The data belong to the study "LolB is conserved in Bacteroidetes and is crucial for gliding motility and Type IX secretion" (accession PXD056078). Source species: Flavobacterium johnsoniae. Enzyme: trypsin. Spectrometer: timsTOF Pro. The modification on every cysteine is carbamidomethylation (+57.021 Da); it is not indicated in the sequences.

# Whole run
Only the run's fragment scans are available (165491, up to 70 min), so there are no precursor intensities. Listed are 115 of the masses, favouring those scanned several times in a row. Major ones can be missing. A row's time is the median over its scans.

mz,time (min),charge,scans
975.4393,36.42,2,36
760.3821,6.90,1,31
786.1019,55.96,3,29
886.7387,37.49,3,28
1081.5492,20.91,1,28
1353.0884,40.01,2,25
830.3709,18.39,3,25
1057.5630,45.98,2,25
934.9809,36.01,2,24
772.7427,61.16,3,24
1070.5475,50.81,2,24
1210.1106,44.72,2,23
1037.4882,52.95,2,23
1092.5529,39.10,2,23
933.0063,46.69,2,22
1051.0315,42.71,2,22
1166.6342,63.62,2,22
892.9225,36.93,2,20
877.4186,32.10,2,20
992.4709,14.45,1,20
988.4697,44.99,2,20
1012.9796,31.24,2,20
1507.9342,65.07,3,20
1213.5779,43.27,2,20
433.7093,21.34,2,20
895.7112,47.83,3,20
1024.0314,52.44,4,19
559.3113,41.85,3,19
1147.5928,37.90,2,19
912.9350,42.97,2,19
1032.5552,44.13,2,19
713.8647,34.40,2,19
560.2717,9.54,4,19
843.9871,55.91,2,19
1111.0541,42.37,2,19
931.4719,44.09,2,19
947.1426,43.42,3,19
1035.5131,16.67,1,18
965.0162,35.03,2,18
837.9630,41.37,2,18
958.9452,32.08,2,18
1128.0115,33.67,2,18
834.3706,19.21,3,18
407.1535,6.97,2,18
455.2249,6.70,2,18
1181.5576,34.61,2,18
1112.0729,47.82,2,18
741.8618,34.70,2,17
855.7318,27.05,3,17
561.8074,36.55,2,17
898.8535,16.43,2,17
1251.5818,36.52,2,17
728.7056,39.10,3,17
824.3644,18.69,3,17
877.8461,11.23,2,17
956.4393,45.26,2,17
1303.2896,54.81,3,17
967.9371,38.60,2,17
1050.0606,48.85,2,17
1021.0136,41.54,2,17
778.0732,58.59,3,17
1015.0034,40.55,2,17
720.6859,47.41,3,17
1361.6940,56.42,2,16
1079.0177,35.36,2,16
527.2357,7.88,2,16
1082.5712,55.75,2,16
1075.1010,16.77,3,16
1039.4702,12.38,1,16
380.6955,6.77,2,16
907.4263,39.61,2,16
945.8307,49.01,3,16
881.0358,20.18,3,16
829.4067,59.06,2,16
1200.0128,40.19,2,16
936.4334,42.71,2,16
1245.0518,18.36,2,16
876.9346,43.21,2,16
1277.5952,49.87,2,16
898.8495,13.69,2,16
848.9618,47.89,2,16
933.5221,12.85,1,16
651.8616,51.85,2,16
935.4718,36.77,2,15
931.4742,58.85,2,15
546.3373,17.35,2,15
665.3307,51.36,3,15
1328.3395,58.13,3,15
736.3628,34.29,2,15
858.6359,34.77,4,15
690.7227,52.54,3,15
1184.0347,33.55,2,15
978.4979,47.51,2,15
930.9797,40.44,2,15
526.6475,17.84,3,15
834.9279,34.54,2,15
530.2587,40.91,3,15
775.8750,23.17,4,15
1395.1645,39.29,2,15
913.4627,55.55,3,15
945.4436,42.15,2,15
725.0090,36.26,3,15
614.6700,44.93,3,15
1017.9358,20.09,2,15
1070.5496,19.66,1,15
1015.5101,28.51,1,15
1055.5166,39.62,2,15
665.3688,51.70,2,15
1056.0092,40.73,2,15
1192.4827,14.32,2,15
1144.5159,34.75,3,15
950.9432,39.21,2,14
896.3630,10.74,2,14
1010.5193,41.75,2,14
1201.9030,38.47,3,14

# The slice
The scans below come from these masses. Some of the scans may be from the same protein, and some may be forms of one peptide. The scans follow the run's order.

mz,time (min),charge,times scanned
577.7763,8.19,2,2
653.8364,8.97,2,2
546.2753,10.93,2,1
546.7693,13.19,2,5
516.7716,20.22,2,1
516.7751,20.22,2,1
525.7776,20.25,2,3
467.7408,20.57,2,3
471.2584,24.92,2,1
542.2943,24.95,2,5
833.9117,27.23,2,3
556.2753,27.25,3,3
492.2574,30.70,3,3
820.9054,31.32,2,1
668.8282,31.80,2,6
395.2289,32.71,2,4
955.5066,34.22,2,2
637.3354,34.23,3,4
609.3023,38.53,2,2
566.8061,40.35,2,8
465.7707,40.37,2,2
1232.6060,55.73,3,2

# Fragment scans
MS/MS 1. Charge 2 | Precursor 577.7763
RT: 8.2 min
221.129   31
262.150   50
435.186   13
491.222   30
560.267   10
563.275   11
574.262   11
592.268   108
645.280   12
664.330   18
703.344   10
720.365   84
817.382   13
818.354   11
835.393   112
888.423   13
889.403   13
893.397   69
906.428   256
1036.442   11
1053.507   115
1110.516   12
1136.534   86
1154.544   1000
Potential peptides:
1) TFADKTNDSR	99%
Source protein: Starch-binding associating with outer membrane (SAMN05444388_11738, A0A1M5VFK1)
Peak assignments:
221.129   31 (a2)
262.150   50 (y2)
435.186   13 (b4)
491.222   30 (y4)
560.267   10 (unknown)
563.275   11 (b5)
574.262   11 (y5-H2O)
592.268   108 (y5)
645.280   12 (unknown)
664.330   18 (b6)
703.344   10 (y6-NH3)
720.365   84 (y6)
817.382   13 (y7-H2O)
818.354   11 (y7-NH3)
835.393   112 (y7)
888.423   13 (y8-H2O)
889.403   13 (y8-NH3)
893.397   69 (b8)
906.428   256 (y8)
1036.442   11 (unknown)
1053.507   115 (y9)
1110.516   12 (unknown)
1136.534   86 (unknown)
1154.544   1000 (precursor)

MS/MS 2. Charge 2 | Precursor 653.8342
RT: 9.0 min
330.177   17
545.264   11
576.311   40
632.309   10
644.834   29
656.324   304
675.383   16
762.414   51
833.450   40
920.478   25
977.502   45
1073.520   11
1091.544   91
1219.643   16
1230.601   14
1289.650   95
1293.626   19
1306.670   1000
Potential peptides:
1) SKNGSASVSSVQR	99%
Source protein: Starch-binding associating with outer membrane (SAMN05444388_11738, A0A1M5VFK1)
Peak assignments:
330.177   17 (b3)
545.264   11 (b6)
576.311   40 (y5)
632.309   10 (b7)
644.834   29 (precursor-H2O 2+)
656.324   304 (unknown)
675.383   16 (y6)
762.414   51 (y7)
833.450   40 (y8)
920.478   25 (y9)
977.502   45 (y10)
1073.520   11 (y11-H2O)
1091.544   91 (y11)
1219.643   16 (y12)
1230.601   14 (unknown)
1289.650   95 (unknown)
1293.626   19 (unknown)
1306.670   1000 (precursor)

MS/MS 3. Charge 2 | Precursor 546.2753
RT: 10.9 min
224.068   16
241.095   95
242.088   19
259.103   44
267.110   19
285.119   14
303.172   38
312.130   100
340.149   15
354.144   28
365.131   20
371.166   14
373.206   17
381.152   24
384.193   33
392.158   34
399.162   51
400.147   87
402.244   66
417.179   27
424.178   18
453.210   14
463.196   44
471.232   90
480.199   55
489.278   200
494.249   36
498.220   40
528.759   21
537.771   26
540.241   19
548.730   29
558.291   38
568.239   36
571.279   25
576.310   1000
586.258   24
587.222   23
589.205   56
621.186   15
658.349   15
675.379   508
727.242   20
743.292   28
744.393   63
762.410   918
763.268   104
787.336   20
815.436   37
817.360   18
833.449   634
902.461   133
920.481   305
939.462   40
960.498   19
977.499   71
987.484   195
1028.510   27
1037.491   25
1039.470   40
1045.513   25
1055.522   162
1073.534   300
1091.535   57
Relative to scan 2, this peptide measures about 215.12 Da lighter. Shared peaks include that scan's y5, y6, y7, y8, y9 and y10.
Potential peptides:
1) NGSASVSSVQR	99%
Source protein: Starch-binding associating with outer membrane (SAMN05444388_11738, A0A1M5VFK1)
Peak assignments:
224.068   16 (unknown)
241.095   95 (b3-H2O)
242.088   19 (unknown)
259.103   44 (b3)
267.110   19 (unknown)
285.119   14 (unknown)
303.172   38 (unknown)
312.130   100 (b4-H2O)
340.149   15 (unknown)
354.144   28 (unknown)
365.131   20 (unknown)
371.166   14 (unknown)
373.206   17 (internal VSSV)
381.152   24 (unknown)
384.193   33 (unknown)
392.158   34 (unknown)
399.162   51 (b5-H2O)
400.147   87 (b5-NH3)
402.244   66 (y3)
417.179   27 (unknown)
424.178   18 (unknown)
453.210   14 (unknown)
463.196   44 (unknown)
471.232   90 (unknown)
480.199   55 (unknown)
489.278   200 (y4)
494.249   36 (unknown)
498.220   40 (unknown)
528.759   21 (unknown)
537.771   26 (unknown)
540.241   19 (unknown)
548.730   29 (unknown)
558.291   38 (unknown)
568.239   36 (unknown)
571.279   25 (unknown)
576.310   1000 (y5)
586.258   24 (unknown)
587.222   23 (unknown)
589.205   56 (unknown)
621.186   15 (unknown)
658.349   15 (y6-NH3)
675.379   508 (y6)
727.242   20 (unknown)
743.292   28 (unknown)
744.393   63 (y7-H2O)
762.410   918 (y7)
763.268   104 (unknown)
787.336   20 (unknown)
815.436   37 (y8-H2O)
817.360   18 (unknown)
833.449   634 (y8)
902.461   133 (y9-H2O)
920.481   305 (y9)
939.462   40 (unknown)
960.498   19 (unknown)
977.499   71 (y10)
987.484   195 (unknown)
1028.510   27 (unknown)
1037.491   25 (unknown)
1039.470   40 (unknown)
1045.513   25 (unknown)
1055.522   162 (unknown)
1073.534   300 (unknown)
1091.535   57 (unknown)

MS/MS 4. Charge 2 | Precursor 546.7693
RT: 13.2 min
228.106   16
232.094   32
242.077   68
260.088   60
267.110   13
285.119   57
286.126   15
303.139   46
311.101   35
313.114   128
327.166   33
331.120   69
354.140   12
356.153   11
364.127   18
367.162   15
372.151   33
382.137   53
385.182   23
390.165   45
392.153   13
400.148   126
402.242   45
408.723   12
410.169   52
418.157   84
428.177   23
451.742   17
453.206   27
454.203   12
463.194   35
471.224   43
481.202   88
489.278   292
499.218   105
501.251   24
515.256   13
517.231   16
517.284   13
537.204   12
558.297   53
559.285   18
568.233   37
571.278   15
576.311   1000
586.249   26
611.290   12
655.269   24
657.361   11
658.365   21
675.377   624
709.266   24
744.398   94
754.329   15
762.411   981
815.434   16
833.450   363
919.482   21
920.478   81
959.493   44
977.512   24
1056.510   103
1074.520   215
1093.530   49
Compared with scan 3, the neutral mass is about 0.99 Da heavier. Recurring here: that scan's y3, y4, y5, y6, y7, y8, y9 and y10. Shifted by that mass: scan 3's b3 to 260.088.
Potential peptides:
1) N(deam)GSASVSSVQR	99%
Source protein: Starch-binding associating with outer membrane (SAMN05444388_11738, A0A1M5VFK1)
Peak assignments:
228.106   16 (unknown)
232.094   32 (a3)
242.077   68 (b3-H2O)
260.088   60 (b3)
267.110   13 (unknown)
285.119   57 (unknown)
286.126   15 (unknown)
303.139   46 (unknown)
311.101   35 (unknown)
313.114   128 (b4-H2O)
327.166   33 (unknown)
331.120   69 (b4)
354.140   12 (unknown)
356.153   11 (unknown)
364.127   18 (unknown)
367.162   15 (unknown)
372.151   33 (unknown)
382.137   53 (unknown)
385.182   23 (unknown)
390.165   45 (a5)
392.153   13 (unknown)
400.148   126 (b5-H2O)
402.242   45 (y3)
408.723   12 (unknown)
410.169   52 (unknown)
418.157   84 (b5)
428.177   23 (unknown)
451.742   17 (y9-H2O 2+)
453.206   27 (unknown)
454.203   12 (unknown)
463.194   35 (unknown)
471.224   43 (unknown)
481.202   88 (unknown)
489.278   292 (y4)
499.218   105 (b6-H2O)
501.251   24 (unknown)
515.256   13 (unknown)
517.231   16 (b6)
517.284   13 (unknown)
537.204   12 (unknown)
558.297   53 (y5-H2O)
559.285   18 (y5-NH3)
568.233   37 (unknown)
571.278   15 (unknown)
576.311   1000 (y5)
586.249   26 (b7-H2O)
611.290   12 (unknown)
655.269   24 (unknown)
657.361   11 (y6-H2O)
658.365   21 (unknown)
675.377   624 (y6)
709.266   24 (unknown)
744.398   94 (y7-H2O)
754.329   15 (unknown)
762.411   981 (y7)
815.434   16 (y8-H2O)
833.450   363 (y8)
919.482   21 (unknown)
920.478   81 (y9)
959.493   44 (y10-H2O)
977.512   24 (y10)
1056.510   103 (unknown)
1074.520   215 (unknown)
1093.530   49 (unknown)

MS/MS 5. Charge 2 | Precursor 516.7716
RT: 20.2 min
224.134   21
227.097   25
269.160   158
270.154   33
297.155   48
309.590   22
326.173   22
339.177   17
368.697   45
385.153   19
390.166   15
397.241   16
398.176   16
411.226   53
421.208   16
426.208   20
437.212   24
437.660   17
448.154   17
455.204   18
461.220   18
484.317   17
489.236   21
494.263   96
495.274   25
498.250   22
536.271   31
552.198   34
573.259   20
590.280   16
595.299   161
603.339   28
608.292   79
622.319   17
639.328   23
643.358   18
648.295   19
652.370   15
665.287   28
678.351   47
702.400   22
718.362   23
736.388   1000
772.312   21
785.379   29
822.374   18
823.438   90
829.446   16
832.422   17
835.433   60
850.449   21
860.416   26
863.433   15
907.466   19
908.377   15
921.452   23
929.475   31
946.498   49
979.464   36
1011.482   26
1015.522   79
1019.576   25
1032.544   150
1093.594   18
Potential peptides:
1) NT(-h2o)VPEVYTK	80%
Source protein: Starch-binding associating with outer membrane (SAMN05444388_11738, A0A1M5VFK1), if the peptide is right
Peak assignments:
224.134   21 (unknown)
227.097   25 (unknown)
269.160   158 (a3)
270.154   33 (unknown)
297.155   48 (b3)
309.590   22 (unknown)
326.173   22 (internal VPE)
339.177   17 (unknown)
368.697   45 (y6 2+)
385.153   19 (unknown)
390.166   15 (unknown)
397.241   16 (unknown)
398.176   16 (unknown)
411.226   53 (y3)
421.208   16 (unknown)
426.208   20 (unknown)
437.212   24 (unknown)
437.660   17 (unknown)
448.154   17 (unknown)
455.204   18 (unknown)
461.220   18 (unknown)
484.317   17 (unknown)
489.236   21 (internal PEVY)
494.263   96 (unknown)
495.274   25 (unknown)
498.250   22 (unknown)
536.271   31 (unknown)
552.198   34 (unknown)
573.259   20 (unknown)
590.280   16 (internal PEVYT)
595.299   161 (unknown)
603.339   28 (unknown)
608.292   79 (unknown)
622.319   17 (b6)
639.328   23 (y5)
643.358   18 (unknown)
648.295   19 (unknown)
652.370   15 (unknown)
665.287   28 (unknown)
678.351   47 (unknown)
702.400   22 (unknown)
718.362   23 (unknown)
736.388   1000 (y6)
772.312   21 (unknown)
785.379   29 (b7)
822.374   18 (unknown)
823.438   90 (unknown)
829.446   16 (unknown)
832.422   17 (unknown)
835.433   60 (unknown)
850.449   21 (unknown)
860.416   26 (unknown)
863.433   15 (unknown)
907.466   19 (unknown)
908.377   15 (unknown)
921.452   23 (unknown)
929.475   31 (unknown)
946.498   49 (unknown)
979.464   36 (unknown)
1011.482   26 (unknown)
1015.522   79 (unknown)
1019.576   25 (unknown)
1032.544   150 (unknown)
1093.594   18 (unknown)

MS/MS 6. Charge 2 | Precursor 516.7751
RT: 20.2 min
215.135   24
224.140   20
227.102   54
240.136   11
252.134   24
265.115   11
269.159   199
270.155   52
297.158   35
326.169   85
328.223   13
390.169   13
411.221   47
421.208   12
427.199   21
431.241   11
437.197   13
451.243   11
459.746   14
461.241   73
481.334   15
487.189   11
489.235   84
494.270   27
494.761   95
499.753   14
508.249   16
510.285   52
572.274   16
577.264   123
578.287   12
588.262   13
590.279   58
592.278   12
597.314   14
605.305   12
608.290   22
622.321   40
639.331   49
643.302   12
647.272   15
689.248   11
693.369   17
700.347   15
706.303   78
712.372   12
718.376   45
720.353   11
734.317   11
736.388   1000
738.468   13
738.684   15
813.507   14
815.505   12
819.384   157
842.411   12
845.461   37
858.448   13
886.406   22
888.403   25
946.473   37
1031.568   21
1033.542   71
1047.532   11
Potential peptides:
1) NT(-h2o)VPEVYTK	85%
Source protein: Starch-binding associating with outer membrane (SAMN05444388_11738, A0A1M5VFK1)
Peak assignments:
215.135   24 (unknown)
224.140   20 (unknown)
227.102   54 (internal PE)
240.136   11 (unknown)
252.134   24 (unknown)
265.115   11 (internal YT)
269.159   199 (a3)
270.155   52 (unknown)
297.158   35 (b3)
326.169   85 (internal VPE)
328.223   13 (unknown)
390.169   13 (unknown)
411.221   47 (y3)
421.208   12 (unknown)
427.199   21 (unknown)
431.241   11 (unknown)
437.197   13 (unknown)
451.243   11 (y8-NH3 2+)
459.746   14 (y8 2+)
461.241   73 (unknown)
481.334   15 (unknown)
487.189   11 (unknown)
489.235   84 (internal PEVY)
494.270   27 (unknown)
494.761   95 (unknown)
499.753   14 (unknown)
508.249   16 (precursor-NH3 2+)
510.285   52 (y4)
572.274   16 (unknown)
577.264   123 (unknown)
578.287   12 (unknown)
588.262   13 (unknown)
590.279   58 (internal PEVYT)
592.278   12 (unknown)
597.314   14 (unknown)
605.305   12 (b6-NH3)
608.290   22 (unknown)
622.321   40 (b6)
639.331   49 (y5)
643.302   12 (unknown)
647.272   15 (unknown)
689.248   11 (unknown)
693.369   17 (unknown)
700.347   15 (unknown)
706.303   78 (unknown)
712.372   12 (unknown)
718.376   45 (y6-H2O)
720.353   11 (unknown)
734.317   11 (unknown)
736.388   1000 (y6)
738.468   13 (unknown)
738.684   15 (unknown)
813.507   14 (unknown)
815.505   12 (unknown)
819.384   157 (unknown)
842.411   12 (unknown)
845.461   37 (unknown)
858.448   13 (unknown)
886.406   22 (unknown)
888.403   25 (unknown)
946.473   37 (unknown)
1031.568   21 (unknown)
1033.542   71 (unknown)
1047.532   11 (unknown)

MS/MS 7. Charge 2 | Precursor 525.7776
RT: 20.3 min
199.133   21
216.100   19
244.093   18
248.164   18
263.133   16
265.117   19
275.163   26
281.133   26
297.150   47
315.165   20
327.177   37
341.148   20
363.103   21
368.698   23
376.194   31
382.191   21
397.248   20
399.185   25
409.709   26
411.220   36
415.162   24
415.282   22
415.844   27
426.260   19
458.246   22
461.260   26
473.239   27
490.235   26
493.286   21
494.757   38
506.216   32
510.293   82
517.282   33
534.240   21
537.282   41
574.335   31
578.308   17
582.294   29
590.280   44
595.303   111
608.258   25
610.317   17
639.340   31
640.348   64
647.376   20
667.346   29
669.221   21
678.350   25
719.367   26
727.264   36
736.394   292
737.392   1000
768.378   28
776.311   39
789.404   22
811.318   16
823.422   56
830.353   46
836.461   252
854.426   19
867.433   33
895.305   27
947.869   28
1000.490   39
Relative to scan 6, the neutral mass is about 18.01 Da heavier. Recurring here: that scan's y3, y4, y5 and y6. Shifted by that mass: scan 6's b3 to 315.165.
Potential peptides:
1) NTVPEVYTK	99%
Source protein: Starch-binding associating with outer membrane (SAMN05444388_11738, A0A1M5VFK1)
Peak assignments:
199.133   21 (unknown)
216.100   19 (b2)
244.093   18 (unknown)
248.164   18 (y2)
263.133   16 (unknown)
265.117   19 (unknown)
275.163   26 (unknown)
281.133   26 (unknown)
297.150   47 (b3-H2O)
315.165   20 (b3)
327.177   37 (unknown)
341.148   20 (unknown)
363.103   21 (unknown)
368.698   23 (y6 2+)
376.194   31 (unknown)
382.191   21 (unknown)
397.248   20 (unknown)
399.185   25 (unknown)
409.709   26 (unknown)
411.220   36 (y3)
415.162   24 (unknown)
415.282   22 (unknown)
415.844   27 (unknown)
426.260   19 (unknown)
458.246   22 (unknown)
461.260   26 (unknown)
473.239   27 (unknown)
490.235   26 (unknown)
493.286   21 (unknown)
494.757   38 (unknown)
506.216   32 (unknown)
510.293   82 (y4)
517.282   33 (unknown)
534.240   21 (unknown)
537.282   41 (unknown)
574.335   31 (unknown)
578.308   17 (unknown)
582.294   29 (unknown)
590.280   44 (unknown)
595.303   111 (unknown)
608.258   25 (unknown)
610.317   17 (unknown)
639.340   31 (y5)
640.348   64 (unknown)
647.376   20 (unknown)
667.346   29 (unknown)
669.221   21 (unknown)
678.350   25 (unknown)
719.367   26 (y6-NH3)
727.264   36 (unknown)
736.394   292 (y6)
737.392   1000 (unknown)
768.378   28 (unknown)
776.311   39 (unknown)
789.404   22 (unknown)
811.318   16 (unknown)
823.422   56 (unknown)
830.353   46 (unknown)
836.461   252 (unknown)
854.426   19 (unknown)
867.433   33 (unknown)
895.305   27 (unknown)
947.869   28 (unknown)
1000.490   39 (unknown)

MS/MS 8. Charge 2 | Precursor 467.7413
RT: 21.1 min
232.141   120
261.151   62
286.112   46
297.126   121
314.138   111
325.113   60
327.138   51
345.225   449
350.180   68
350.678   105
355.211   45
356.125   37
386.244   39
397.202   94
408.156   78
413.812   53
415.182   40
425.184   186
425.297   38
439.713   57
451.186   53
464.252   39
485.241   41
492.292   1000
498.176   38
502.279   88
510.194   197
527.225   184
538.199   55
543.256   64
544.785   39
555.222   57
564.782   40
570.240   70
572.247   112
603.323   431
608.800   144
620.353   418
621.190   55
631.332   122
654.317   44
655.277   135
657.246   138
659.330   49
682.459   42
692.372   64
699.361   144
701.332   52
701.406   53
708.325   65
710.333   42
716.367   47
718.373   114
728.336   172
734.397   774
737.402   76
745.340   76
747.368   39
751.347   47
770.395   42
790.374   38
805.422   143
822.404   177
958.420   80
Potential peptides:
1) EANQFLGR	99%
Source protein: Starch-binding associating with outer membrane (SAMN05444388_11738, A0A1M5VFK1)
Peak assignments:
232.141   120 (y2)
261.151   62 (unknown)
286.112   46 (unknown)
297.126   121 (unknown)
314.138   111 (unknown)
325.113   60 (unknown)
327.138   51 (unknown)
345.225   449 (y3)
350.180   68 (unknown)
350.678   105 (unknown)
355.211   45 (unknown)
356.125   37 (unknown)
386.244   39 (unknown)
397.202   94 (unknown)
408.156   78 (unknown)
413.812   53 (unknown)
415.182   40 (unknown)
425.184   186 (unknown)
425.297   38 (unknown)
439.713   57 (unknown)
451.186   53 (unknown)
464.252   39 (unknown)
485.241   41 (unknown)
492.292   1000 (y4)
498.176   38 (unknown)
502.279   88 (unknown)
510.194   197 (unknown)
527.225   184 (unknown)
538.199   55 (unknown)
543.256   64 (unknown)
544.785   39 (unknown)
555.222   57 (unknown)
564.782   40 (unknown)
570.240   70 (unknown)
572.247   112 (b5-H2O)
603.323   431 (y5-NH3)
608.800   144 (unknown)
620.353   418 (y5)
621.190   55 (unknown)
631.332   122 (unknown)
654.317   44 (unknown)
655.277   135 (unknown)
657.246   138 (unknown)
659.330   49 (unknown)
682.459   42 (unknown)
692.372   64 (unknown)
699.361   144 (unknown)
701.332   52 (unknown)
701.406   53 (unknown)
708.325   65 (unknown)
710.333   42 (unknown)
716.367   47 (unknown)
718.373   114 (unknown)
728.336   172 (unknown)
734.397   774 (y6)
737.402   76 (unknown)
745.340   76 (unknown)
747.368   39 (unknown)
751.347   47 (unknown)
770.395   42 (unknown)
790.374   38 (unknown)
805.422   143 (unknown)
822.404   177 (unknown)
958.420   80 (unknown)

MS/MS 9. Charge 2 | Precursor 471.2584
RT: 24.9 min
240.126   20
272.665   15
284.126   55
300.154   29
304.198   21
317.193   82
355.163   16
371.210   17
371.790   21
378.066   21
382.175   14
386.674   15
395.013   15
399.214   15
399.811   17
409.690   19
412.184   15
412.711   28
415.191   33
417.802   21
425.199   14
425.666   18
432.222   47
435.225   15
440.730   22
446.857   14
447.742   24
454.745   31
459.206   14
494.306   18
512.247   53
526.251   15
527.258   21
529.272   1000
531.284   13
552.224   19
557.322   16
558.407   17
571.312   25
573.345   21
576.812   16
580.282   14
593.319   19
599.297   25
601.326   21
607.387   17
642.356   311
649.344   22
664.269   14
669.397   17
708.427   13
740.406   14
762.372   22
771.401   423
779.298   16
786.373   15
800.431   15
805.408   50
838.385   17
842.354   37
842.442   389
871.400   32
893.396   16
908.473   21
Potential peptides:
1) VAELPDAAR	99%
Source protein: Starch-binding associating with outer membrane (SAMN05444388_11738, A0A1M5VFK1)
Peak assignments:
240.126   20 (unknown)
272.665   15 (unknown)
284.126   55 (internal PDA)
300.154   29 (b3)
304.198   21 (unknown)
317.193   82 (y3)
355.163   16 (internal PDAA)
371.210   17 (unknown)
371.790   21 (unknown)
378.066   21 (unknown)
382.175   14 (unknown)
386.674   15 (unknown)
395.013   15 (unknown)
399.214   15 (unknown)
399.811   17 (unknown)
409.690   19 (unknown)
412.184   15 (unknown)
412.711   28 (y8-H2O 2+)
415.191   33 (y4-NH3)
417.802   21 (unknown)
425.199   14 (unknown)
425.666   18 (unknown)
432.222   47 (y4)
435.225   15 (unknown)
440.730   22 (unknown)
446.857   14 (unknown)
447.742   24 (unknown)
454.745   31 (unknown)
459.206   14 (unknown)
494.306   18 (unknown)
512.247   53 (y5-NH3)
526.251   15 (unknown)
527.258   21 (unknown)
529.272   1000 (y5)
531.284   13 (unknown)
552.224   19 (unknown)
557.322   16 (unknown)
558.407   17 (unknown)
571.312   25 (unknown)
573.345   21 (unknown)
576.812   16 (unknown)
580.282   14 (unknown)
593.319   19 (unknown)
599.297   25 (unknown)
601.326   21 (unknown)
607.387   17 (unknown)
642.356   311 (y6)
649.344   22 (unknown)
664.269   14 (unknown)
669.397   17 (unknown)
708.427   13 (unknown)
740.406   14 (unknown)
762.372   22 (unknown)
771.401   423 (y7)
779.298   16 (unknown)
786.373   15 (unknown)
800.431   15 (unknown)
805.408   50 (unknown)
838.385   17 (unknown)
842.354   37 (unknown)
842.442   389 (y8)
871.400   32 (unknown)
893.396   16 (unknown)
908.473   21 (unknown)

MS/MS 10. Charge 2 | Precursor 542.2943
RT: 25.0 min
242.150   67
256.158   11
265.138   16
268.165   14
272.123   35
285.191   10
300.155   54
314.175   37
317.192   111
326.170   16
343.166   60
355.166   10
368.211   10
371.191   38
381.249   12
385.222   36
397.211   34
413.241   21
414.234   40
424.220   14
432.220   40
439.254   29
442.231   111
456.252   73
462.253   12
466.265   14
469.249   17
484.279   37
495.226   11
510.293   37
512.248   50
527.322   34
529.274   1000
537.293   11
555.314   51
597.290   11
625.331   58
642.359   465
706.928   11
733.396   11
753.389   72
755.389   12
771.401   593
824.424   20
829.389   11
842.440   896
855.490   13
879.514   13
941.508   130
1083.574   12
Compared with scan 9, the neutral mass is about 142.07 Da heavier. Recurring here: scan 9's y3, y4, y5, y6, y7 and y8. Shifted by that mass: that scan's b3 to 442.231 (b5 here).
Potential peptides:
1) AAVAELPDAAR	99%
Source protein: Starch-binding associating with outer membrane (SAMN05444388_11738, A0A1M5VFK1)
Peak assignments:
242.150   67 (b3)
256.158   11 (unknown)
265.138   16 (y5 2+)
268.165   14 (unknown)
272.123   35 (unknown)
285.191   10 (unknown)
300.155   54 (internal VAE)
314.175   37 (unknown)
317.192   111 (y3)
326.170   16 (internal LPD)
343.166   60 (unknown)
355.166   10 (unknown)
368.211   10 (unknown)
371.191   38 (internal AVAE)
381.249   12 (unknown)
385.222   36 (unknown)
397.211   34 (internal LPDA)
413.241   21 (internal VAEL)
414.234   40 (a5)
424.220   14 (b5-H2O)
432.220   40 (y4)
439.254   29 (unknown)
442.231   111 (b5)
456.252   73 (unknown)
462.253   12 (y9-H2O 2+)
466.265   14 (unknown)
469.249   17 (unknown)
484.279   37 (unknown)
495.226   11 (unknown)
510.293   37 (unknown)
512.248   50 (y5-NH3)
527.322   34 (a6)
529.274   1000 (y5)
537.293   11 (unknown)
555.314   51 (b6)
597.290   11 (unknown)
625.331   58 (y6-NH3)
642.359   465 (y6)
706.928   11 (unknown)
733.396   11 (unknown)
753.389   72 (y7-H2O)
755.389   12 (unknown)
771.401   593 (y7)
824.424   20 (y8-H2O)
829.389   11 (unknown)
842.440   896 (y8)
855.490   13 (unknown)
879.514   13 (unknown)
941.508   130 (y9)
1083.574   12 (precursor)

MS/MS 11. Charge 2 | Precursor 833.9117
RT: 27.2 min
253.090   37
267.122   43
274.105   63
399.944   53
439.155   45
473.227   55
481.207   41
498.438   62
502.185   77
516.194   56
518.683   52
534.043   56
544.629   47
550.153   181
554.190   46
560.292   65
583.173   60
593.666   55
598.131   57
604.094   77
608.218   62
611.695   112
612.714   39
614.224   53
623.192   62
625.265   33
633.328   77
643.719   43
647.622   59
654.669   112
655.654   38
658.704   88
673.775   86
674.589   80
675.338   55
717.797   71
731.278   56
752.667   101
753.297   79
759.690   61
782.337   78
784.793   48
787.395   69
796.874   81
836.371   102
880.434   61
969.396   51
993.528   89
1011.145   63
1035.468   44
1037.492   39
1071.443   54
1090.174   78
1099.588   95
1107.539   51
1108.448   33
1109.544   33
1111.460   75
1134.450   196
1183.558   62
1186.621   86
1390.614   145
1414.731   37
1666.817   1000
Potential peptides:
1) DHDLSGVGVINPNSSR	90%
Source protein: Starch-binding associating with outer membrane (SAMN05444388_11738, A0A1M5VFK1)
Peak assignments:
253.090   37 (b2)
267.122   43 (unknown)
274.105   63 (unknown)
399.944   53 (unknown)
439.155   45 (unknown)
473.227   55 (unknown)
481.207   41 (b4)
498.438   62 (unknown)
502.185   77 (unknown)
516.194   56 (unknown)
518.683   52 (unknown)
534.043   56 (unknown)
544.629   47 (unknown)
550.153   181 (unknown)
554.190   46 (unknown)
560.292   65 (unknown)
583.173   60 (unknown)
593.666   55 (unknown)
598.131   57 (unknown)
604.094   77 (unknown)
608.218   62 (unknown)
611.695   112 (unknown)
612.714   39 (unknown)
614.224   53 (unknown)
623.192   62 (unknown)
625.265   33 (b6)
633.328   77 (unknown)
643.719   43 (unknown)
647.622   59 (unknown)
654.669   112 (unknown)
655.654   38 (unknown)
658.704   88 (unknown)
673.775   86 (unknown)
674.589   80 (unknown)
675.338   55 (unknown)
717.797   71 (unknown)
731.278   56 (unknown)
752.667   101 (unknown)
753.297   79 (unknown)
759.690   61 (unknown)
782.337   78 (unknown)
784.793   48 (unknown)
787.395   69 (y7)
796.874   81 (unknown)
836.371   102 (unknown)
880.434   61 (unknown)
969.396   51 (unknown)
993.528   89 (unknown)
1011.145   63 (unknown)
1035.468   44 (unknown)
1037.492   39 (unknown)
1071.443   54 (unknown)
1090.174   78 (unknown)
1099.588   95 (y11)
1107.539   51 (b11)
1108.448   33 (unknown)
1109.544   33 (unknown)
1111.460   75 (unknown)
1134.450   196 (unknown)
1183.558   62 (unknown)
1186.621   86 (y12)
1390.614   145 (unknown)
1414.731   37 (y14)
1666.817   1000 (precursor)

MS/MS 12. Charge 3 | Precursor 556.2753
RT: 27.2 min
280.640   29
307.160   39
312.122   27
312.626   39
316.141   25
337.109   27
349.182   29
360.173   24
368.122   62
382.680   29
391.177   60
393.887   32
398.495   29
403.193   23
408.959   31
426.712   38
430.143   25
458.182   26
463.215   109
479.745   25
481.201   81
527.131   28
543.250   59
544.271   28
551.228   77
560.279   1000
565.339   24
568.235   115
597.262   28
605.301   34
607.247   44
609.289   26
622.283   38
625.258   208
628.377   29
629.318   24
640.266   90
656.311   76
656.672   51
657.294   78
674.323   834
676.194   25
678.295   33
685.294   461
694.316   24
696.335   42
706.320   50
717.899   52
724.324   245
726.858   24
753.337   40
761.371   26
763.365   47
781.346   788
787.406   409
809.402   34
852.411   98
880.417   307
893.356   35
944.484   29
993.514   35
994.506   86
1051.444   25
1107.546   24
The same neutral mass as scan 11, in a different charge state and at about the same time. The peaks in common include scan 11's b4, b6, b11 and y7.
Potential peptides:
1) DHDLSGVGVINPNSSR	99%
Source protein: Starch-binding associating with outer membrane (SAMN05444388_11738, A0A1M5VFK1)
Peak assignments:
280.640   29 (y5 2+)
307.160   39 (unknown)
312.122   27 (unknown)
312.626   39 (unknown)
316.141   25 (unknown)
337.109   27 (unknown)
349.182   29 (y3)
360.173   24 (unknown)
368.122   62 (b3)
382.680   29 (unknown)
391.177   60 (b8 2+)
393.887   32 (unknown)
398.495   29 (unknown)
403.193   23 (unknown)
408.959   31 (unknown)
426.712   38 (unknown)
430.143   25 (unknown)
458.182   26 (unknown)
463.215   109 (unknown)
479.745   25 (unknown)
481.201   81 (b4)
527.131   28 (unknown)
543.250   59 (y5-NH3)
544.271   28 (unknown)
551.228   77 (unknown)
560.279   1000 (y5)
565.339   24 (unknown)
568.235   115 (b5)
597.262   28 (a6)
605.301   34 (unknown)
607.247   44 (b6-H2O)
609.289   26 (unknown)
622.283   38 (unknown)
625.258   208 (b6)
628.377   29 (unknown)
629.318   24 (unknown)
640.266   90 (unknown)
656.311   76 (y6-H2O)
656.672   51 (unknown)
657.294   78 (y6-NH3)
674.323   834 (y6)
676.194   25 (unknown)
678.295   33 (unknown)
685.294   461 (unknown)
694.316   24 (unknown)
696.335   42 (a7)
706.320   50 (b7-H2O)
717.899   52 (unknown)
724.324   245 (b7)
726.858   24 (unknown)
753.337   40 (unknown)
761.371   26 (unknown)
763.365   47 (unknown)
781.346   788 (b8)
787.406   409 (y7)
809.402   34 (unknown)
852.411   98 (unknown)
880.417   307 (b9)
893.356   35 (unknown)
944.484   29 (unknown)
993.514   35 (b10)
994.506   86 (unknown)
1051.444   25 (unknown)
1107.546   24 (b11)

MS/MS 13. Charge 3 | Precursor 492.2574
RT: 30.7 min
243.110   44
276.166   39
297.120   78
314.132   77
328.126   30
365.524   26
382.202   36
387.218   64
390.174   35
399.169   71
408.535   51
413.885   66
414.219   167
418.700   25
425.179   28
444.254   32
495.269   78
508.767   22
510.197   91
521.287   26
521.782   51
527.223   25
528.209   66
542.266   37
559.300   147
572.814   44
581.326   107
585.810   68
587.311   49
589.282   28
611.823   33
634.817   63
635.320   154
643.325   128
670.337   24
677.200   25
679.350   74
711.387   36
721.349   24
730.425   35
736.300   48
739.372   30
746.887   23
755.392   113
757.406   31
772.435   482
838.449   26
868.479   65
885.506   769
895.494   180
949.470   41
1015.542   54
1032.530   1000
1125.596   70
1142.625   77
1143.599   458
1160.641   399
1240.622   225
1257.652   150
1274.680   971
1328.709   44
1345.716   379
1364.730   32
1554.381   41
Against scan 8, the neutral mass is about 540.28 Da heavier. Moved by the same mass: scan 8's y3 to 885.506 (y7 here), y5 to 1160.641 (y9 here), y6 to 1274.680 (y10 here).
Potential peptides:
1) EANQFLGRPWTR	99%
Source protein: Starch-binding associating with outer membrane (SAMN05444388_11738, A0A1M5VFK1)
Peak assignments:
243.110   44 (internal NQ)
276.166   39 (y2)
297.120   78 (b3-H2O)
314.132   77 (unknown)
328.126   30 (unknown)
365.524   26 (unknown)
382.202   36 (unknown)
387.218   64 (unknown)
390.174   35 (unknown)
399.169   71 (unknown)
408.535   51 (unknown)
413.885   66 (unknown)
414.219   167 (unknown)
418.700   25 (unknown)
425.179   28 (b4-H2O)
444.254   32 (unknown)
495.269   78 (unknown)
508.767   22 (unknown)
510.197   91 (unknown)
521.287   26 (unknown)
521.782   51 (unknown)
527.223   25 (unknown)
528.209   66 (unknown)
542.266   37 (y4-NH3)
559.300   147 (y4)
572.814   44 (unknown)
581.326   107 (unknown)
585.810   68 (unknown)
587.311   49 (unknown)
589.282   28 (unknown)
611.823   33 (unknown)
634.817   63 (unknown)
635.320   154 (unknown)
643.325   128 (unknown)
670.337   24 (unknown)
677.200   25 (unknown)
679.350   74 (unknown)
711.387   36 (unknown)
721.349   24 (unknown)
730.425   35 (unknown)
736.300   48 (unknown)
739.372   30 (unknown)
746.887   23 (unknown)
755.392   113 (y6-NH3)
757.406   31 (unknown)
772.435   482 (unknown)
838.449   26 (unknown)
868.479   65 (y7-NH3)
885.506   769 (y7)
895.494   180 (unknown)
949.470   41 (unknown)
1015.542   54 (y8-NH3)
1032.530   1000 (unknown)
1125.596   70 (unknown)
1142.625   77 (y9-H2O)
1143.599   458 (y9-NH3)
1160.641   399 (y9)
1240.622   225 (unknown)
1257.652   150 (y10-NH3)
1274.680   971 (y10)
1328.709   44 (unknown)
1345.716   379 (y11)
1364.730   32 (unknown)
1554.381   41 (unknown)

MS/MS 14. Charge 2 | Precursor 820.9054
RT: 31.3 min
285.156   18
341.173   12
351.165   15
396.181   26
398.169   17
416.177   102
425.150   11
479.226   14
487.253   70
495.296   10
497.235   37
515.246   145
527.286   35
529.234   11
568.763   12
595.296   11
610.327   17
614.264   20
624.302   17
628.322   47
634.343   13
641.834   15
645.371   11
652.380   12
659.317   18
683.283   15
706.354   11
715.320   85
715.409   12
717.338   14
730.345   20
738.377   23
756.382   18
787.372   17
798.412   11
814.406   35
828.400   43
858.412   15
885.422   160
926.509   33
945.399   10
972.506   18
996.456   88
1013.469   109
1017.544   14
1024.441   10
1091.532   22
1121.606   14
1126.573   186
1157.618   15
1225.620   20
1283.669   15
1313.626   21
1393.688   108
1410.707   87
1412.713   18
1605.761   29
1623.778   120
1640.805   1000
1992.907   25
Potential peptides:
1) TEQGVIQGLTSHYAH	99%
Source protein: Starch-binding associating with outer membrane (SAMN05444388_11738, A0A1M5VFK1)
Peak assignments:
285.156   18 (internal QGV)
341.173   12 (unknown)
351.165   15 (unknown)
396.181   26 (unknown)
398.169   17 (b4-H2O)
416.177   102 (b4)
425.150   11 (unknown)
479.226   14 (unknown)
487.253   70 (a5)
495.296   10 (unknown)
497.235   37 (b5-H2O)
515.246   145 (b5)
527.286   35 (unknown)
529.234   11 (unknown)
568.763   12 (unknown)
595.296   11 (unknown)
610.327   17 (b6-H2O)
614.264   20 (y5)
624.302   17 (unknown)
628.322   47 (b6)
634.343   13 (unknown)
641.834   15 (y12 2+)
645.371   11 (unknown)
652.380   12 (unknown)
659.317   18 (unknown)
683.283   15 (unknown)
706.354   11 (unknown)
715.320   85 (y6)
715.409   12 (unknown)
717.338   14 (unknown)
730.345   20 (unknown)
738.377   23 (b7-H2O)
756.382   18 (b7)
787.372   17 (unknown)
798.412   11 (unknown)
814.406   35 (unknown)
828.400   43 (y7)
858.412   15 (unknown)
885.422   160 (y8)
926.509   33 (b9)
945.399   10 (unknown)
972.506   18 (unknown)
996.456   88 (y9-NH3)
1013.469   109 (y9)
1017.544   14 (unknown)
1024.441   10 (unknown)
1091.532   22 (unknown)
1121.606   14 (unknown)
1126.573   186 (y10)
1157.618   15 (unknown)
1225.620   20 (y11)
1283.669   15 (unknown)
1313.626   21 (unknown)
1393.688   108 (y13-NH3)
1410.707   87 (y13)
1412.713   18 (unknown)
1605.761   29 (unknown)
1623.778   120 (unknown)
1640.805   1000 (precursor)
1992.907   25 (unknown)

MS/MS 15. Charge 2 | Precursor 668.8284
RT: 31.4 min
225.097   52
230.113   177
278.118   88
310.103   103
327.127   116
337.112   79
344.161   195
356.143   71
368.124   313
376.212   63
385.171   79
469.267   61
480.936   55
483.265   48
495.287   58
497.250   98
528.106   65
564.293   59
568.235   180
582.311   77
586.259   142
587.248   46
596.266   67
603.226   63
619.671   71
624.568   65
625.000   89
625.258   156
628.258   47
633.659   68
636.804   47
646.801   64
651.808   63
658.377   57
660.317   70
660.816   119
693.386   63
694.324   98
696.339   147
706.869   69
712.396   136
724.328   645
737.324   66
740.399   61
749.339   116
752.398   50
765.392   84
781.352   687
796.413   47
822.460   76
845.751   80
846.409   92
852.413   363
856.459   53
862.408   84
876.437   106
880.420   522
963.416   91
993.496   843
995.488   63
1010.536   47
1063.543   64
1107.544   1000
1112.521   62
Against scan 12, the neutral mass is about 330.16 Da lighter. The peaks in common include scan 12's b3, b5, b6, b7, b8, b9, b10 and b11. Moved by the same mass: that scan's y5 to 230.113 (y2 here), y6 to 344.161 (y3 here).
Potential peptides:
1) DHDLSGVGVINPN	99%
Source protein: Starch-binding associating with outer membrane (SAMN05444388_11738, A0A1M5VFK1)
Peak assignments:
225.097   52 (a2)
230.113   177 (y2)
278.118   88 (unknown)
310.103   103 (unknown)
327.127   116 (y3-NH3)
337.112   79 (unknown)
344.161   195 (y3)
356.143   71 (unknown)
368.124   313 (b3)
376.212   63 (unknown)
385.171   79 (unknown)
469.267   61 (unknown)
480.936   55 (unknown)
483.265   48 (unknown)
495.287   58 (unknown)
497.250   98 (b10 2+)
528.106   65 (unknown)
564.293   59 (unknown)
568.235   180 (b5)
582.311   77 (unknown)
586.259   142 (unknown)
587.248   46 (unknown)
596.266   67 (unknown)
603.226   63 (unknown)
619.671   71 (unknown)
624.568   65 (unknown)
625.000   89 (unknown)
625.258   156 (b6)
628.258   47 (unknown)
633.659   68 (unknown)
636.804   47 (unknown)
646.801   64 (unknown)
651.808   63 (unknown)
658.377   57 (unknown)
660.317   70 (precursor-NH3 2+)
660.816   119 (unknown)
693.386   63 (unknown)
694.324   98 (unknown)
696.339   147 (unknown)
706.869   69 (unknown)
712.396   136 (y7)
724.328   645 (b7)
737.324   66 (unknown)
740.399   61 (unknown)
749.339   116 (unknown)
752.398   50 (y8-NH3)
765.392   84 (unknown)
781.352   687 (b8)
796.413   47 (unknown)
822.460   76 (unknown)
845.751   80 (unknown)
846.409   92 (unknown)
852.413   363 (unknown)
856.459   53 (y9)
862.408   84 (b9-H2O)
876.437   106 (unknown)
880.420   522 (b9)
963.416   91 (unknown)
993.496   843 (b10)
995.488   63 (unknown)
1010.536   47 (unknown)
1063.543   64 (unknown)
1107.544   1000 (b11)
1112.521   62 (unknown)

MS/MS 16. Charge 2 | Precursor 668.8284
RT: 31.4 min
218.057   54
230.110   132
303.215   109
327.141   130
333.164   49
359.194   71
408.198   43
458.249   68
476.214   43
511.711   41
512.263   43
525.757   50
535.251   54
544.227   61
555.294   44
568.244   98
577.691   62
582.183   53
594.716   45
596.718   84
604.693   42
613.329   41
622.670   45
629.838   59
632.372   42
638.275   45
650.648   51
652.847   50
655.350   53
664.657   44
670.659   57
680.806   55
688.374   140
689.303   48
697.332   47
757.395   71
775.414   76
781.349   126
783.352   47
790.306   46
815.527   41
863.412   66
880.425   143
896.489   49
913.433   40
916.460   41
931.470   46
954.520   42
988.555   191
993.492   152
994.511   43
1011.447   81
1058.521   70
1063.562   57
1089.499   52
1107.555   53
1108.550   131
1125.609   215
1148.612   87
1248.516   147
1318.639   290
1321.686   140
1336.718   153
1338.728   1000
The same precursor as scan 15 and at about the same time. Recurring here: scan 15's b5, b8, b9, b10, b11 and y2.
Potential peptides:
1) DHDLSGVGVINPN	80%
Source protein: Starch-binding associating with outer membrane (SAMN05444388_11738, A0A1M5VFK1), if the peptide is right
Peak assignments:
218.057   54 (unknown)
230.110   132 (y2)
303.215   109 (unknown)
327.141   130 (unknown)
333.164   49 (unknown)
359.194   71 (unknown)
408.198   43 (unknown)
458.249   68 (unknown)
476.214   43 (unknown)
511.711   41 (unknown)
512.263   43 (unknown)
525.757   50 (unknown)
535.251   54 (unknown)
544.227   61 (unknown)
555.294   44 (unknown)
568.244   98 (b5)
577.691   62 (unknown)
582.183   53 (unknown)
594.716   45 (unknown)
596.718   84 (unknown)
604.693   42 (unknown)
613.329   41 (y6)
622.670   45 (unknown)
629.838   59 (unknown)
632.372   42 (unknown)
638.275   45 (unknown)
650.648   51 (unknown)
652.847   50 (unknown)
655.350   53 (unknown)
664.657   44 (unknown)
670.659   57 (unknown)
680.806   55 (unknown)
688.374   140 (unknown)
689.303   48 (unknown)
697.332   47 (unknown)
757.395   71 (unknown)
775.414   76 (unknown)
781.349   126 (b8)
783.352   47 (unknown)
790.306   46 (unknown)
815.527   41 (unknown)
863.412   66 (unknown)
880.425   143 (b9)
896.489   49 (unknown)
913.433   40 (unknown)
916.460   41 (unknown)
931.470   46 (unknown)
954.520   42 (unknown)
988.555   191 (unknown)
993.492   152 (b10)
994.511   43 (unknown)
1011.447   81 (unknown)
1058.521   70 (unknown)
1063.562   57 (unknown)
1089.499   52 (unknown)
1107.555   53 (b11)
1108.550   131 (unknown)
1125.609   215 (unknown)
1148.612   87 (unknown)
1248.516   147 (unknown)
1318.639   290 (unknown)
1321.686   140 (unknown)
1336.718   153 (unknown)
1338.728   1000 (unknown)

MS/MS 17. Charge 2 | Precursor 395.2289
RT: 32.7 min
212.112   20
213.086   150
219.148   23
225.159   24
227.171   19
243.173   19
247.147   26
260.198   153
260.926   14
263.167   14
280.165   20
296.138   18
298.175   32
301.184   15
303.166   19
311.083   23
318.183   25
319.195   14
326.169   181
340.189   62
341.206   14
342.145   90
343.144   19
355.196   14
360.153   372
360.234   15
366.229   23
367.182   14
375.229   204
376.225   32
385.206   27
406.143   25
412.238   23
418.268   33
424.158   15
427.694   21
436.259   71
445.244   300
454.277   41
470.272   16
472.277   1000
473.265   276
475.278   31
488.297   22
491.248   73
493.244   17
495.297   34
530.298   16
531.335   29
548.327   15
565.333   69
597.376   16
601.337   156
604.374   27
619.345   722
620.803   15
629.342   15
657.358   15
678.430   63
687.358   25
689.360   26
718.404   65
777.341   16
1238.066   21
Potential peptides:
1) AVFPDLK	99%
Source protein: Starch-binding associating with outer membrane (SAMN05444388_11738, A0A1M5VFK1)
Peak assignments:
212.112   20 (unknown)
213.086   150 (internal PD)
219.148   23 (internal VF-CO)
225.159   24 (unknown)
227.171   19 (unknown)
243.173   19 (y2-NH3)
247.147   26 (internal VF)
260.198   153 (y2)
260.926   14 (unknown)
263.167   14 (unknown)
280.165   20 (unknown)
296.138   18 (unknown)
298.175   32 (unknown)
301.184   15 (unknown)
303.166   19 (unknown)
311.083   23 (unknown)
318.183   25 (b3)
319.195   14 (unknown)
326.169   181 (internal PDL)
340.189   62 (unknown)
341.206   14 (unknown)
342.145   90 (unknown)
343.144   19 (unknown)
355.196   14 (unknown)
360.153   372 (unknown)
360.234   15 (unknown)
366.229   23 (unknown)
367.182   14 (unknown)
375.229   204 (y3)
376.225   32 (unknown)
385.206   27 (unknown)
406.143   25 (unknown)
412.238   23 (unknown)
418.268   33 (unknown)
424.158   15 (unknown)
427.694   21 (unknown)
436.259   71 (unknown)
445.244   300 (unknown)
454.277   41 (unknown)
470.272   16 (unknown)
472.277   1000 (y4)
473.265   276 (unknown)
475.278   31 (unknown)
488.297   22 (unknown)
491.248   73 (unknown)
493.244   17 (unknown)
495.297   34 (unknown)
530.298   16 (unknown)
531.335   29 (unknown)
548.327   15 (unknown)
565.333   69 (unknown)
597.376   16 (unknown)
601.337   156 (y5-H2O)
604.374   27 (unknown)
619.345   722 (y5)
620.803   15 (unknown)
629.342   15 (unknown)
657.358   15 (unknown)
678.430   63 (unknown)
687.358   25 (unknown)
689.360   26 (unknown)
718.404   65 (y6)
777.341   16 (unknown)
1238.066   21 (unknown)

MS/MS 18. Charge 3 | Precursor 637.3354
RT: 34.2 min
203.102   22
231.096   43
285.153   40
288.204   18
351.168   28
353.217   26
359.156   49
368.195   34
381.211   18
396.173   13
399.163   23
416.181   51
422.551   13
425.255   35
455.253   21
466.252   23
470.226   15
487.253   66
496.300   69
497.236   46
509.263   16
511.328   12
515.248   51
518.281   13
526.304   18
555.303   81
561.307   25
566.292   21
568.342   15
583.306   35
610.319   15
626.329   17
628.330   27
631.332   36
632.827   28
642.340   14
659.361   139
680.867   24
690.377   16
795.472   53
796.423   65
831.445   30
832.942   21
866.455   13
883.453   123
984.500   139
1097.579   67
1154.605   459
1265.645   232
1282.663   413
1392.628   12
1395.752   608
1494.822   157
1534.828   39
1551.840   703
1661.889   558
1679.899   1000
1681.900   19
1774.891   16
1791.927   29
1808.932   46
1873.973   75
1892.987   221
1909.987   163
Compared with scan 14, this peptide measures about 269.19 Da heavier. Recurring here: that scan's b4, b5 and b6. Shifted by that mass: scan 14's y5 to 883.453 (y7 here), y6 to 984.500 (y8 here), y7 to 1097.579 (y9 here), y8 to 1154.605 (y10 here), y9 to 1282.663 (y11 here).
Potential peptides:
1) TEQGVIQGLTSHYAHLR	99%
Source protein: Starch-binding associating with outer membrane (SAMN05444388_11738, A0A1M5VFK1)
Peak assignments:
203.102   22 (a2)
231.096   43 (b2)
285.153   40 (internal QGV)
288.204   18 (y2)
351.168   28 (unknown)
353.217   26 (unknown)
359.156   49 (b3)
368.195   34 (unknown)
381.211   18 (unknown)
396.173   13 (unknown)
399.163   23 (unknown)
416.181   51 (b4)
422.551   13 (unknown)
425.255   35 (unknown)
455.253   21 (unknown)
466.252   23 (unknown)
470.226   15 (unknown)
487.253   66 (a5)
496.300   69 (y4)
497.236   46 (b5-H2O)
509.263   16 (unknown)
511.328   12 (unknown)
515.248   51 (b5)
518.281   13 (unknown)
526.304   18 (unknown)
555.303   81 (unknown)
561.307   25 (unknown)
566.292   21 (unknown)
568.342   15 (unknown)
583.306   35 (unknown)
610.319   15 (b6-H2O)
626.329   17 (b12 2+)
628.330   27 (b6)
631.332   36 (precursor-H2O 3+)
632.827   28 (y11-H2O 2+)
642.340   14 (y5-NH3)
659.361   139 (y5)
680.867   24 (unknown)
690.377   16 (unknown)
795.472   53 (unknown)
796.423   65 (y6)
831.445   30 (y15-H2O 2+)
832.942   21 (unknown)
866.455   13 (unknown)
883.453   123 (y7)
984.500   139 (y8)
1097.579   67 (y9)
1154.605   459 (y10)
1265.645   232 (y11-NH3)
1282.663   413 (y11)
1392.628   12 (unknown)
1395.752   608 (y12)
1494.822   157 (y13)
1534.828   39 (y14-NH3)
1551.840   703 (y14)
1661.889   558 (y15-H2O)
1679.899   1000 (y15)
1681.900   19 (unknown)
1774.891   16 (unknown)
1791.927   29 (y16-NH3)
1808.932   46 (y16)
1873.973   75 (unknown)
1892.987   221 (unknown)
1909.987   163 (precursor)

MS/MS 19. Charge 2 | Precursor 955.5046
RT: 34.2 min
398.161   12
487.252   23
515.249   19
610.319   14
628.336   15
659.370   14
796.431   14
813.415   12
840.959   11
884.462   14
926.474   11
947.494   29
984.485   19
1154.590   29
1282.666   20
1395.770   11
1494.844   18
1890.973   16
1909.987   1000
Same neutral mass as scan 18, in a different charge state and at about the same time. Shared peaks include that scan's b6, y5, y6, y8, y10, y11, y12 and y13.
Potential peptides:
1) TEQGVIQGLTSHYAHLR	99%
Source protein: Starch-binding associating with outer membrane (SAMN05444388_11738, A0A1M5VFK1)
Peak assignments:
398.161   12 (b4-H2O)
487.252   23 (a5)
515.249   19 (b5)
610.319   14 (b6-H2O)
628.336   15 (b6)
659.370   14 (y5)
796.431   14 (y6)
813.415   12 (b8)
840.959   11 (unknown)
884.462   14 (unknown)
926.474   11 (unknown)
947.494   29 (unknown)
984.485   19 (y8)
1154.590   29 (y10)
1282.666   20 (y11)
1395.770   11 (y12)
1494.844   18 (y13)
1890.973   16 (unknown)
1909.987   1000 (unknown)

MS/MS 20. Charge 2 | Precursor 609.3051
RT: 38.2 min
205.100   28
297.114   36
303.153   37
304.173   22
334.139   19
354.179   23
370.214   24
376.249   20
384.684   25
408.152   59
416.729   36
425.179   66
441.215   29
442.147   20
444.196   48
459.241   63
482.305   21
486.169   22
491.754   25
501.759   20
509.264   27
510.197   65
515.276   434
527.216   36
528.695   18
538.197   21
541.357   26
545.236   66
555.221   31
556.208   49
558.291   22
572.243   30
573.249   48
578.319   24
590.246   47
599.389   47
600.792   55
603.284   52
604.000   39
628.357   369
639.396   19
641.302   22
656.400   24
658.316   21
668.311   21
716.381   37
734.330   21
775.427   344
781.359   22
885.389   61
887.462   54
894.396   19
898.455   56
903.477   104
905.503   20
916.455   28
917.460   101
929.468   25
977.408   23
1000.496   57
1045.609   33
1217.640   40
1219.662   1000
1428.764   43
Compared with scan 8, the neutral mass is about 283.13 Da heavier. Shifted by that mass: that scan's y2 to 515.276 (y4 here), y3 to 628.357 (y5 here), y4 to 775.427 (y6 here), y5 to 903.477 (y7 here).
Potential peptides:
1) EANQFLGRPW	99%
Source protein: Starch-binding associating with outer membrane (SAMN05444388_11738, A0A1M5VFK1)
Peak assignments:
205.100   28 (y1)
297.114   36 (b3-H2O)
303.153   37 (unknown)
304.173   22 (unknown)
334.139   19 (unknown)
354.179   23 (unknown)
370.214   24 (unknown)
376.249   20 (unknown)
384.684   25 (unknown)
408.152   59 (unknown)
416.729   36 (unknown)
425.179   66 (b4-H2O)
441.215   29 (unknown)
442.147   20 (unknown)
444.196   48 (unknown)
459.241   63 (unknown)
482.305   21 (unknown)
486.169   22 (unknown)
491.754   25 (unknown)
501.759   20 (unknown)
509.264   27 (y8 2+)
510.197   65 (unknown)
515.276   434 (y4)
527.216   36 (unknown)
528.695   18 (unknown)
538.197   21 (unknown)
541.357   26 (unknown)
545.236   66 (unknown)
555.221   31 (unknown)
556.208   49 (unknown)
558.291   22 (unknown)
572.243   30 (b5-H2O)
573.249   48 (unknown)
578.319   24 (unknown)
590.246   47 (b5)
599.389   47 (unknown)
600.792   55 (precursor-NH3 2+)
603.284   52 (unknown)
604.000   39 (unknown)
628.357   369 (y5)
639.396   19 (unknown)
641.302   22 (unknown)
656.400   24 (unknown)
658.316   21 (unknown)
668.311   21 (unknown)
716.381   37 (unknown)
734.330   21 (unknown)
775.427   344 (y6)
781.359   22 (unknown)
885.389   61 (unknown)
887.462   54 (unknown)
894.396   19 (unknown)
898.455   56 (b8-H2O)
903.477   104 (y7)
905.503   20 (unknown)
916.455   28 (b8)
917.460   101 (unknown)
929.468   25 (unknown)
977.408   23 (unknown)
1000.496   57 (y8-NH3)
1045.609   33 (unknown)
1217.640   40 (unknown)
1219.662   1000 (unknown)
1428.764   43 (unknown)

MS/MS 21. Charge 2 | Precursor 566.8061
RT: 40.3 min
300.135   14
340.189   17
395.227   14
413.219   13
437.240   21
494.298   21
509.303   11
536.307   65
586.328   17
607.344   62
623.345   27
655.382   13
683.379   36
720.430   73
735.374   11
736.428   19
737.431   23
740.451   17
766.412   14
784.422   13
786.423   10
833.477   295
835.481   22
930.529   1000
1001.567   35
Potential peptides:
1) MAPPIEVFTK	99%
Source protein: Starch-binding associating with outer membrane (SAMN05444388_11738, A0A1M5VFK1)
Peak assignments:
300.135   14 (b3)
340.189   17 (internal PIE)
395.227   14 (y3)
413.219   13 (unknown)
437.240   21 (internal PPIE)
494.298   21 (y4)
509.303   11 (unknown)
536.307   65 (internal PPIEV)
586.328   17 (internal PIEVF)
607.344   62 (unknown)
623.345   27 (y5)
655.382   13 (unknown)
683.379   36 (internal PPIEVF)
720.430   73 (unknown)
735.374   11 (unknown)
736.428   19 (y6)
737.431   23 (unknown)
740.451   17 (unknown)
766.412   14 (unknown)
784.422   13 (unknown)
786.423   10 (unknown)
833.477   295 (y7)
835.481   22 (unknown)
930.529   1000 (y8)
1001.567   35 (y9)

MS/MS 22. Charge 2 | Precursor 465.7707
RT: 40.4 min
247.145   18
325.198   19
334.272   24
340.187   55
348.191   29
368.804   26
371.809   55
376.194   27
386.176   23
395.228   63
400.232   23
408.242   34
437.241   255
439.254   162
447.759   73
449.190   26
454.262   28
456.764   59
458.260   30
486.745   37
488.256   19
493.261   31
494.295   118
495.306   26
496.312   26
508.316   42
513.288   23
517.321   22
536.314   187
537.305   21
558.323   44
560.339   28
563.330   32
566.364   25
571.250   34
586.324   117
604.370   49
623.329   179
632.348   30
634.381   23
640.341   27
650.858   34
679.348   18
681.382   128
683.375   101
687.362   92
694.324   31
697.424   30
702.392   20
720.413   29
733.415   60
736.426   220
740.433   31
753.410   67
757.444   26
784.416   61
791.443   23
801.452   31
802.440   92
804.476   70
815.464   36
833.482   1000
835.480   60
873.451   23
Against scan 21, the neutral mass is about 202.07 Da lighter. Shared peaks include scan 21's y3, y4, y6 and y7.
Potential peptides:
1) PPIEVFTK	99%
Source protein: Starch-binding associating with outer membrane (SAMN05444388_11738, A0A1M5VFK1)
Peak assignments:
247.145   18 (internal VF)
325.198   19 (unknown)
334.272   24 (unknown)
340.187   55 (internal PIE)
348.191   29 (internal VFT)
368.804   26 (unknown)
371.809   55 (unknown)
376.194   27 (unknown)
386.176   23 (unknown)
395.228   63 (y3)
400.232   23 (unknown)
408.242   34 (y7-H2O 2+)
437.241   255 (b4)
439.254   162 (internal PIEV)
447.759   73 (unknown)
449.190   26 (unknown)
454.262   28 (unknown)
456.764   59 (precursor-H2O 2+)
458.260   30 (unknown)
486.745   37 (unknown)
488.256   19 (unknown)
493.261   31 (unknown)
494.295   118 (y4)
495.306   26 (unknown)
496.312   26 (unknown)
508.316   42 (a5)
513.288   23 (unknown)
517.321   22 (unknown)
536.314   187 (b5)
537.305   21 (unknown)
558.323   44 (unknown)
560.339   28 (unknown)
563.330   32 (unknown)
566.364   25 (unknown)
571.250   34 (unknown)
586.324   117 (internal PIEVF)
604.370   49 (unknown)
623.329   179 (y5)
632.348   30 (unknown)
634.381   23 (unknown)
640.341   27 (unknown)
650.858   34 (unknown)
679.348   18 (unknown)
681.382   128 (unknown)
683.375   101 (b6)
687.362   92 (unknown)
694.324   31 (unknown)
697.424   30 (unknown)
702.392   20 (unknown)
720.413   29 (unknown)
733.415   60 (unknown)
736.426   220 (y6)
740.433   31 (unknown)
753.410   67 (unknown)
757.444   26 (unknown)
784.416   61 (b7)
791.443   23 (unknown)
801.452   31 (unknown)
802.440   92 (unknown)
804.476   70 (unknown)
815.464   36 (y7-H2O)
833.482   1000 (y7)
835.480   60 (unknown)
873.451   23 (unknown)

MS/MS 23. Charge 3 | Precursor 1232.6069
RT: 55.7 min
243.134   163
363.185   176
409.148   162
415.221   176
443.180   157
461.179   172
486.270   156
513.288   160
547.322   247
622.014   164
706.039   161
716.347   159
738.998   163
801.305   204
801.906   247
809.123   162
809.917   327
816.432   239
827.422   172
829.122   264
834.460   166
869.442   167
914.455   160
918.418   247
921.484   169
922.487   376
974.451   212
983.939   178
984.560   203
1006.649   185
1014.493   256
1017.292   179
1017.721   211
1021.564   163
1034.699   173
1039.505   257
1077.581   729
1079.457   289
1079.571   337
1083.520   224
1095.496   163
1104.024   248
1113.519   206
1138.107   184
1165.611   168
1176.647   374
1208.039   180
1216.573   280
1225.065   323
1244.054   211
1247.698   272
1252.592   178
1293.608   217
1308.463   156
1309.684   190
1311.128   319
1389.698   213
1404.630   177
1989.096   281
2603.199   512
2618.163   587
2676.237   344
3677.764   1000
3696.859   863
Potential peptides:
1) SDVLWNNSYNDINTASGIIENGAAVGVSSSLIAESK	90%
Source protein: Starch-binding associating with outer membrane (SAMN05444388_11738, A0A1M5VFK1)
Peak assignments:
243.134   163 (unknown)
363.185   176 (y3)
409.148   162 (unknown)
415.221   176 (b4)
443.180   157 (unknown)
461.179   172 (unknown)
486.270   156 (unknown)
513.288   160 (unknown)
547.322   247 (unknown)
622.014   164 (unknown)
706.039   161 (unknown)
716.347   159 (unknown)
738.998   163 (unknown)
801.305   204 (unknown)
801.906   247 (unknown)
809.123   162 (unknown)
809.917   327 (y17 2+)
816.432   239 (y8-H2O)
827.422   172 (unknown)
829.122   264 (unknown)
834.460   166 (y8)
869.442   167 (unknown)
914.455   160 (unknown)
918.418   247 (unknown)
921.484   169 (y9)
922.487   376 (unknown)
974.451   212 (unknown)
983.939   178 (unknown)
984.560   203 (unknown)
1006.649   185 (unknown)
1014.493   256 (unknown)
1017.292   179 (unknown)
1017.721   211 (unknown)
1021.564   163 (unknown)
1034.699   173 (unknown)
1039.505   257 (unknown)
1077.581   729 (y11)
1079.457   289 (unknown)
1079.571   337 (unknown)
1083.520   224 (unknown)
1095.496   163 (unknown)
1104.024   248 (unknown)
1113.519   206 (unknown)
1138.107   184 (y24 2+)
1165.611   168 (unknown)
1176.647   374 (y12)
1208.039   180 (unknown)
1216.573   280 (unknown)
1225.065   323 (unknown)
1244.054   211 (unknown)
1247.698   272 (y13)
1252.592   178 (unknown)
1293.608   217 (unknown)
1308.463   156 (unknown)
1309.684   190 (unknown)
1311.128   319 (unknown)
1389.698   213 (unknown)
1404.630   177 (b12-NH3)
1989.096   281 (unknown)
2603.199   512 (unknown)
2618.163   587 (unknown)
2676.237   344 (b26)
3677.764   1000 (unknown)
3696.859   863 (unknown)

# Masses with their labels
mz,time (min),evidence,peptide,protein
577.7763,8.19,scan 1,TFADKTNDSR,Starch-binding associating with outer membrane (A0A1M5VFK1)
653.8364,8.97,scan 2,SKNGSASVSSVQR,Starch-binding associating with outer membrane (A0A1M5VFK1)
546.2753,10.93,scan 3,NGSASVSSVQR,Starch-binding associating with outer membrane (A0A1M5VFK1)
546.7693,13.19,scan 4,N(deam)GSASVSSVQR,Starch-binding associating with outer membrane (A0A1M5VFK1)
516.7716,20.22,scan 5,NT(-h2o)VPEVYTK (uncertain),"Starch-binding associating with outer membrane (A0A1M5VFK1), if the peptide is right"
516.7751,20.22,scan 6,NT(-h2o)VPEVYTK,Starch-binding associating with outer membrane (A0A1M5VFK1)
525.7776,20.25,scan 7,NTVPEVYTK,Starch-binding associating with outer membrane (A0A1M5VFK1)
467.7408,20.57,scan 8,EANQFLGR,Starch-binding associating with outer membrane (A0A1M5VFK1)
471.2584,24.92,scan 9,VAELPDAAR,Starch-binding associating with outer membrane (A0A1M5VFK1)
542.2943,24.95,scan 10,AAVAELPDAAR,Starch-binding associating with outer membrane (A0A1M5VFK1)
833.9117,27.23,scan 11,DHDLSGVGVINPNSSR,Starch-binding associating with outer membrane (A0A1M5VFK1)
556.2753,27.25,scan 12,DHDLSGVGVINPNSSR,Starch-binding associating with outer membrane (A0A1M5VFK1)
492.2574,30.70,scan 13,EANQFLGRPWTR,Starch-binding associating with outer membrane (A0A1M5VFK1)
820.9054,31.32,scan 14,TEQGVIQGLTSHYAH,Starch-binding associating with outer membrane (A0A1M5VFK1)
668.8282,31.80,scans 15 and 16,DHDLSGVGVINPN,Starch-binding associating with outer membrane (A0A1M5VFK1)
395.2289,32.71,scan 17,AVFPDLK,Starch-binding associating with outer membrane (A0A1M5VFK1)
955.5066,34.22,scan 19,TEQGVIQGLTSHYAHLR,Starch-binding associating with outer membrane (A0A1M5VFK1)
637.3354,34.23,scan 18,TEQGVIQGLTSHYAHLR,Starch-binding associating with outer membrane (A0A1M5VFK1)
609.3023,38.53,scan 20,EANQFLGRPW,Starch-binding associating with outer membrane (A0A1M5VFK1)
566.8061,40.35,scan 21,MAPPIEVFTK,Starch-binding associating with outer membrane (A0A1M5VFK1)
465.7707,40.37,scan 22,PPIEVFTK,Starch-binding associating with outer membrane (A0A1M5VFK1)
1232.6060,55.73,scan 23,SDVLWNNSYNDINTASGIIENGAAVGVSSSLIAESK,Starch-binding associating with outer membrane (A0A1M5VFK1)

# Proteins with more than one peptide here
- Scans 1, 2, 3, 4, 6, 7, 8, 9, 10, 11, 12, 13, 14, 15, 17, 18, 19, 20, 21, 22 and 23: 17 peptides of Starch-binding associating with outer membrane (SAMN05444388_11738, A0A1M5VFK1). These scans cover residues 41-57, 88-139, 178-204 and 335-379 of its 646 residues. Scans 5 and 16 may belong here too.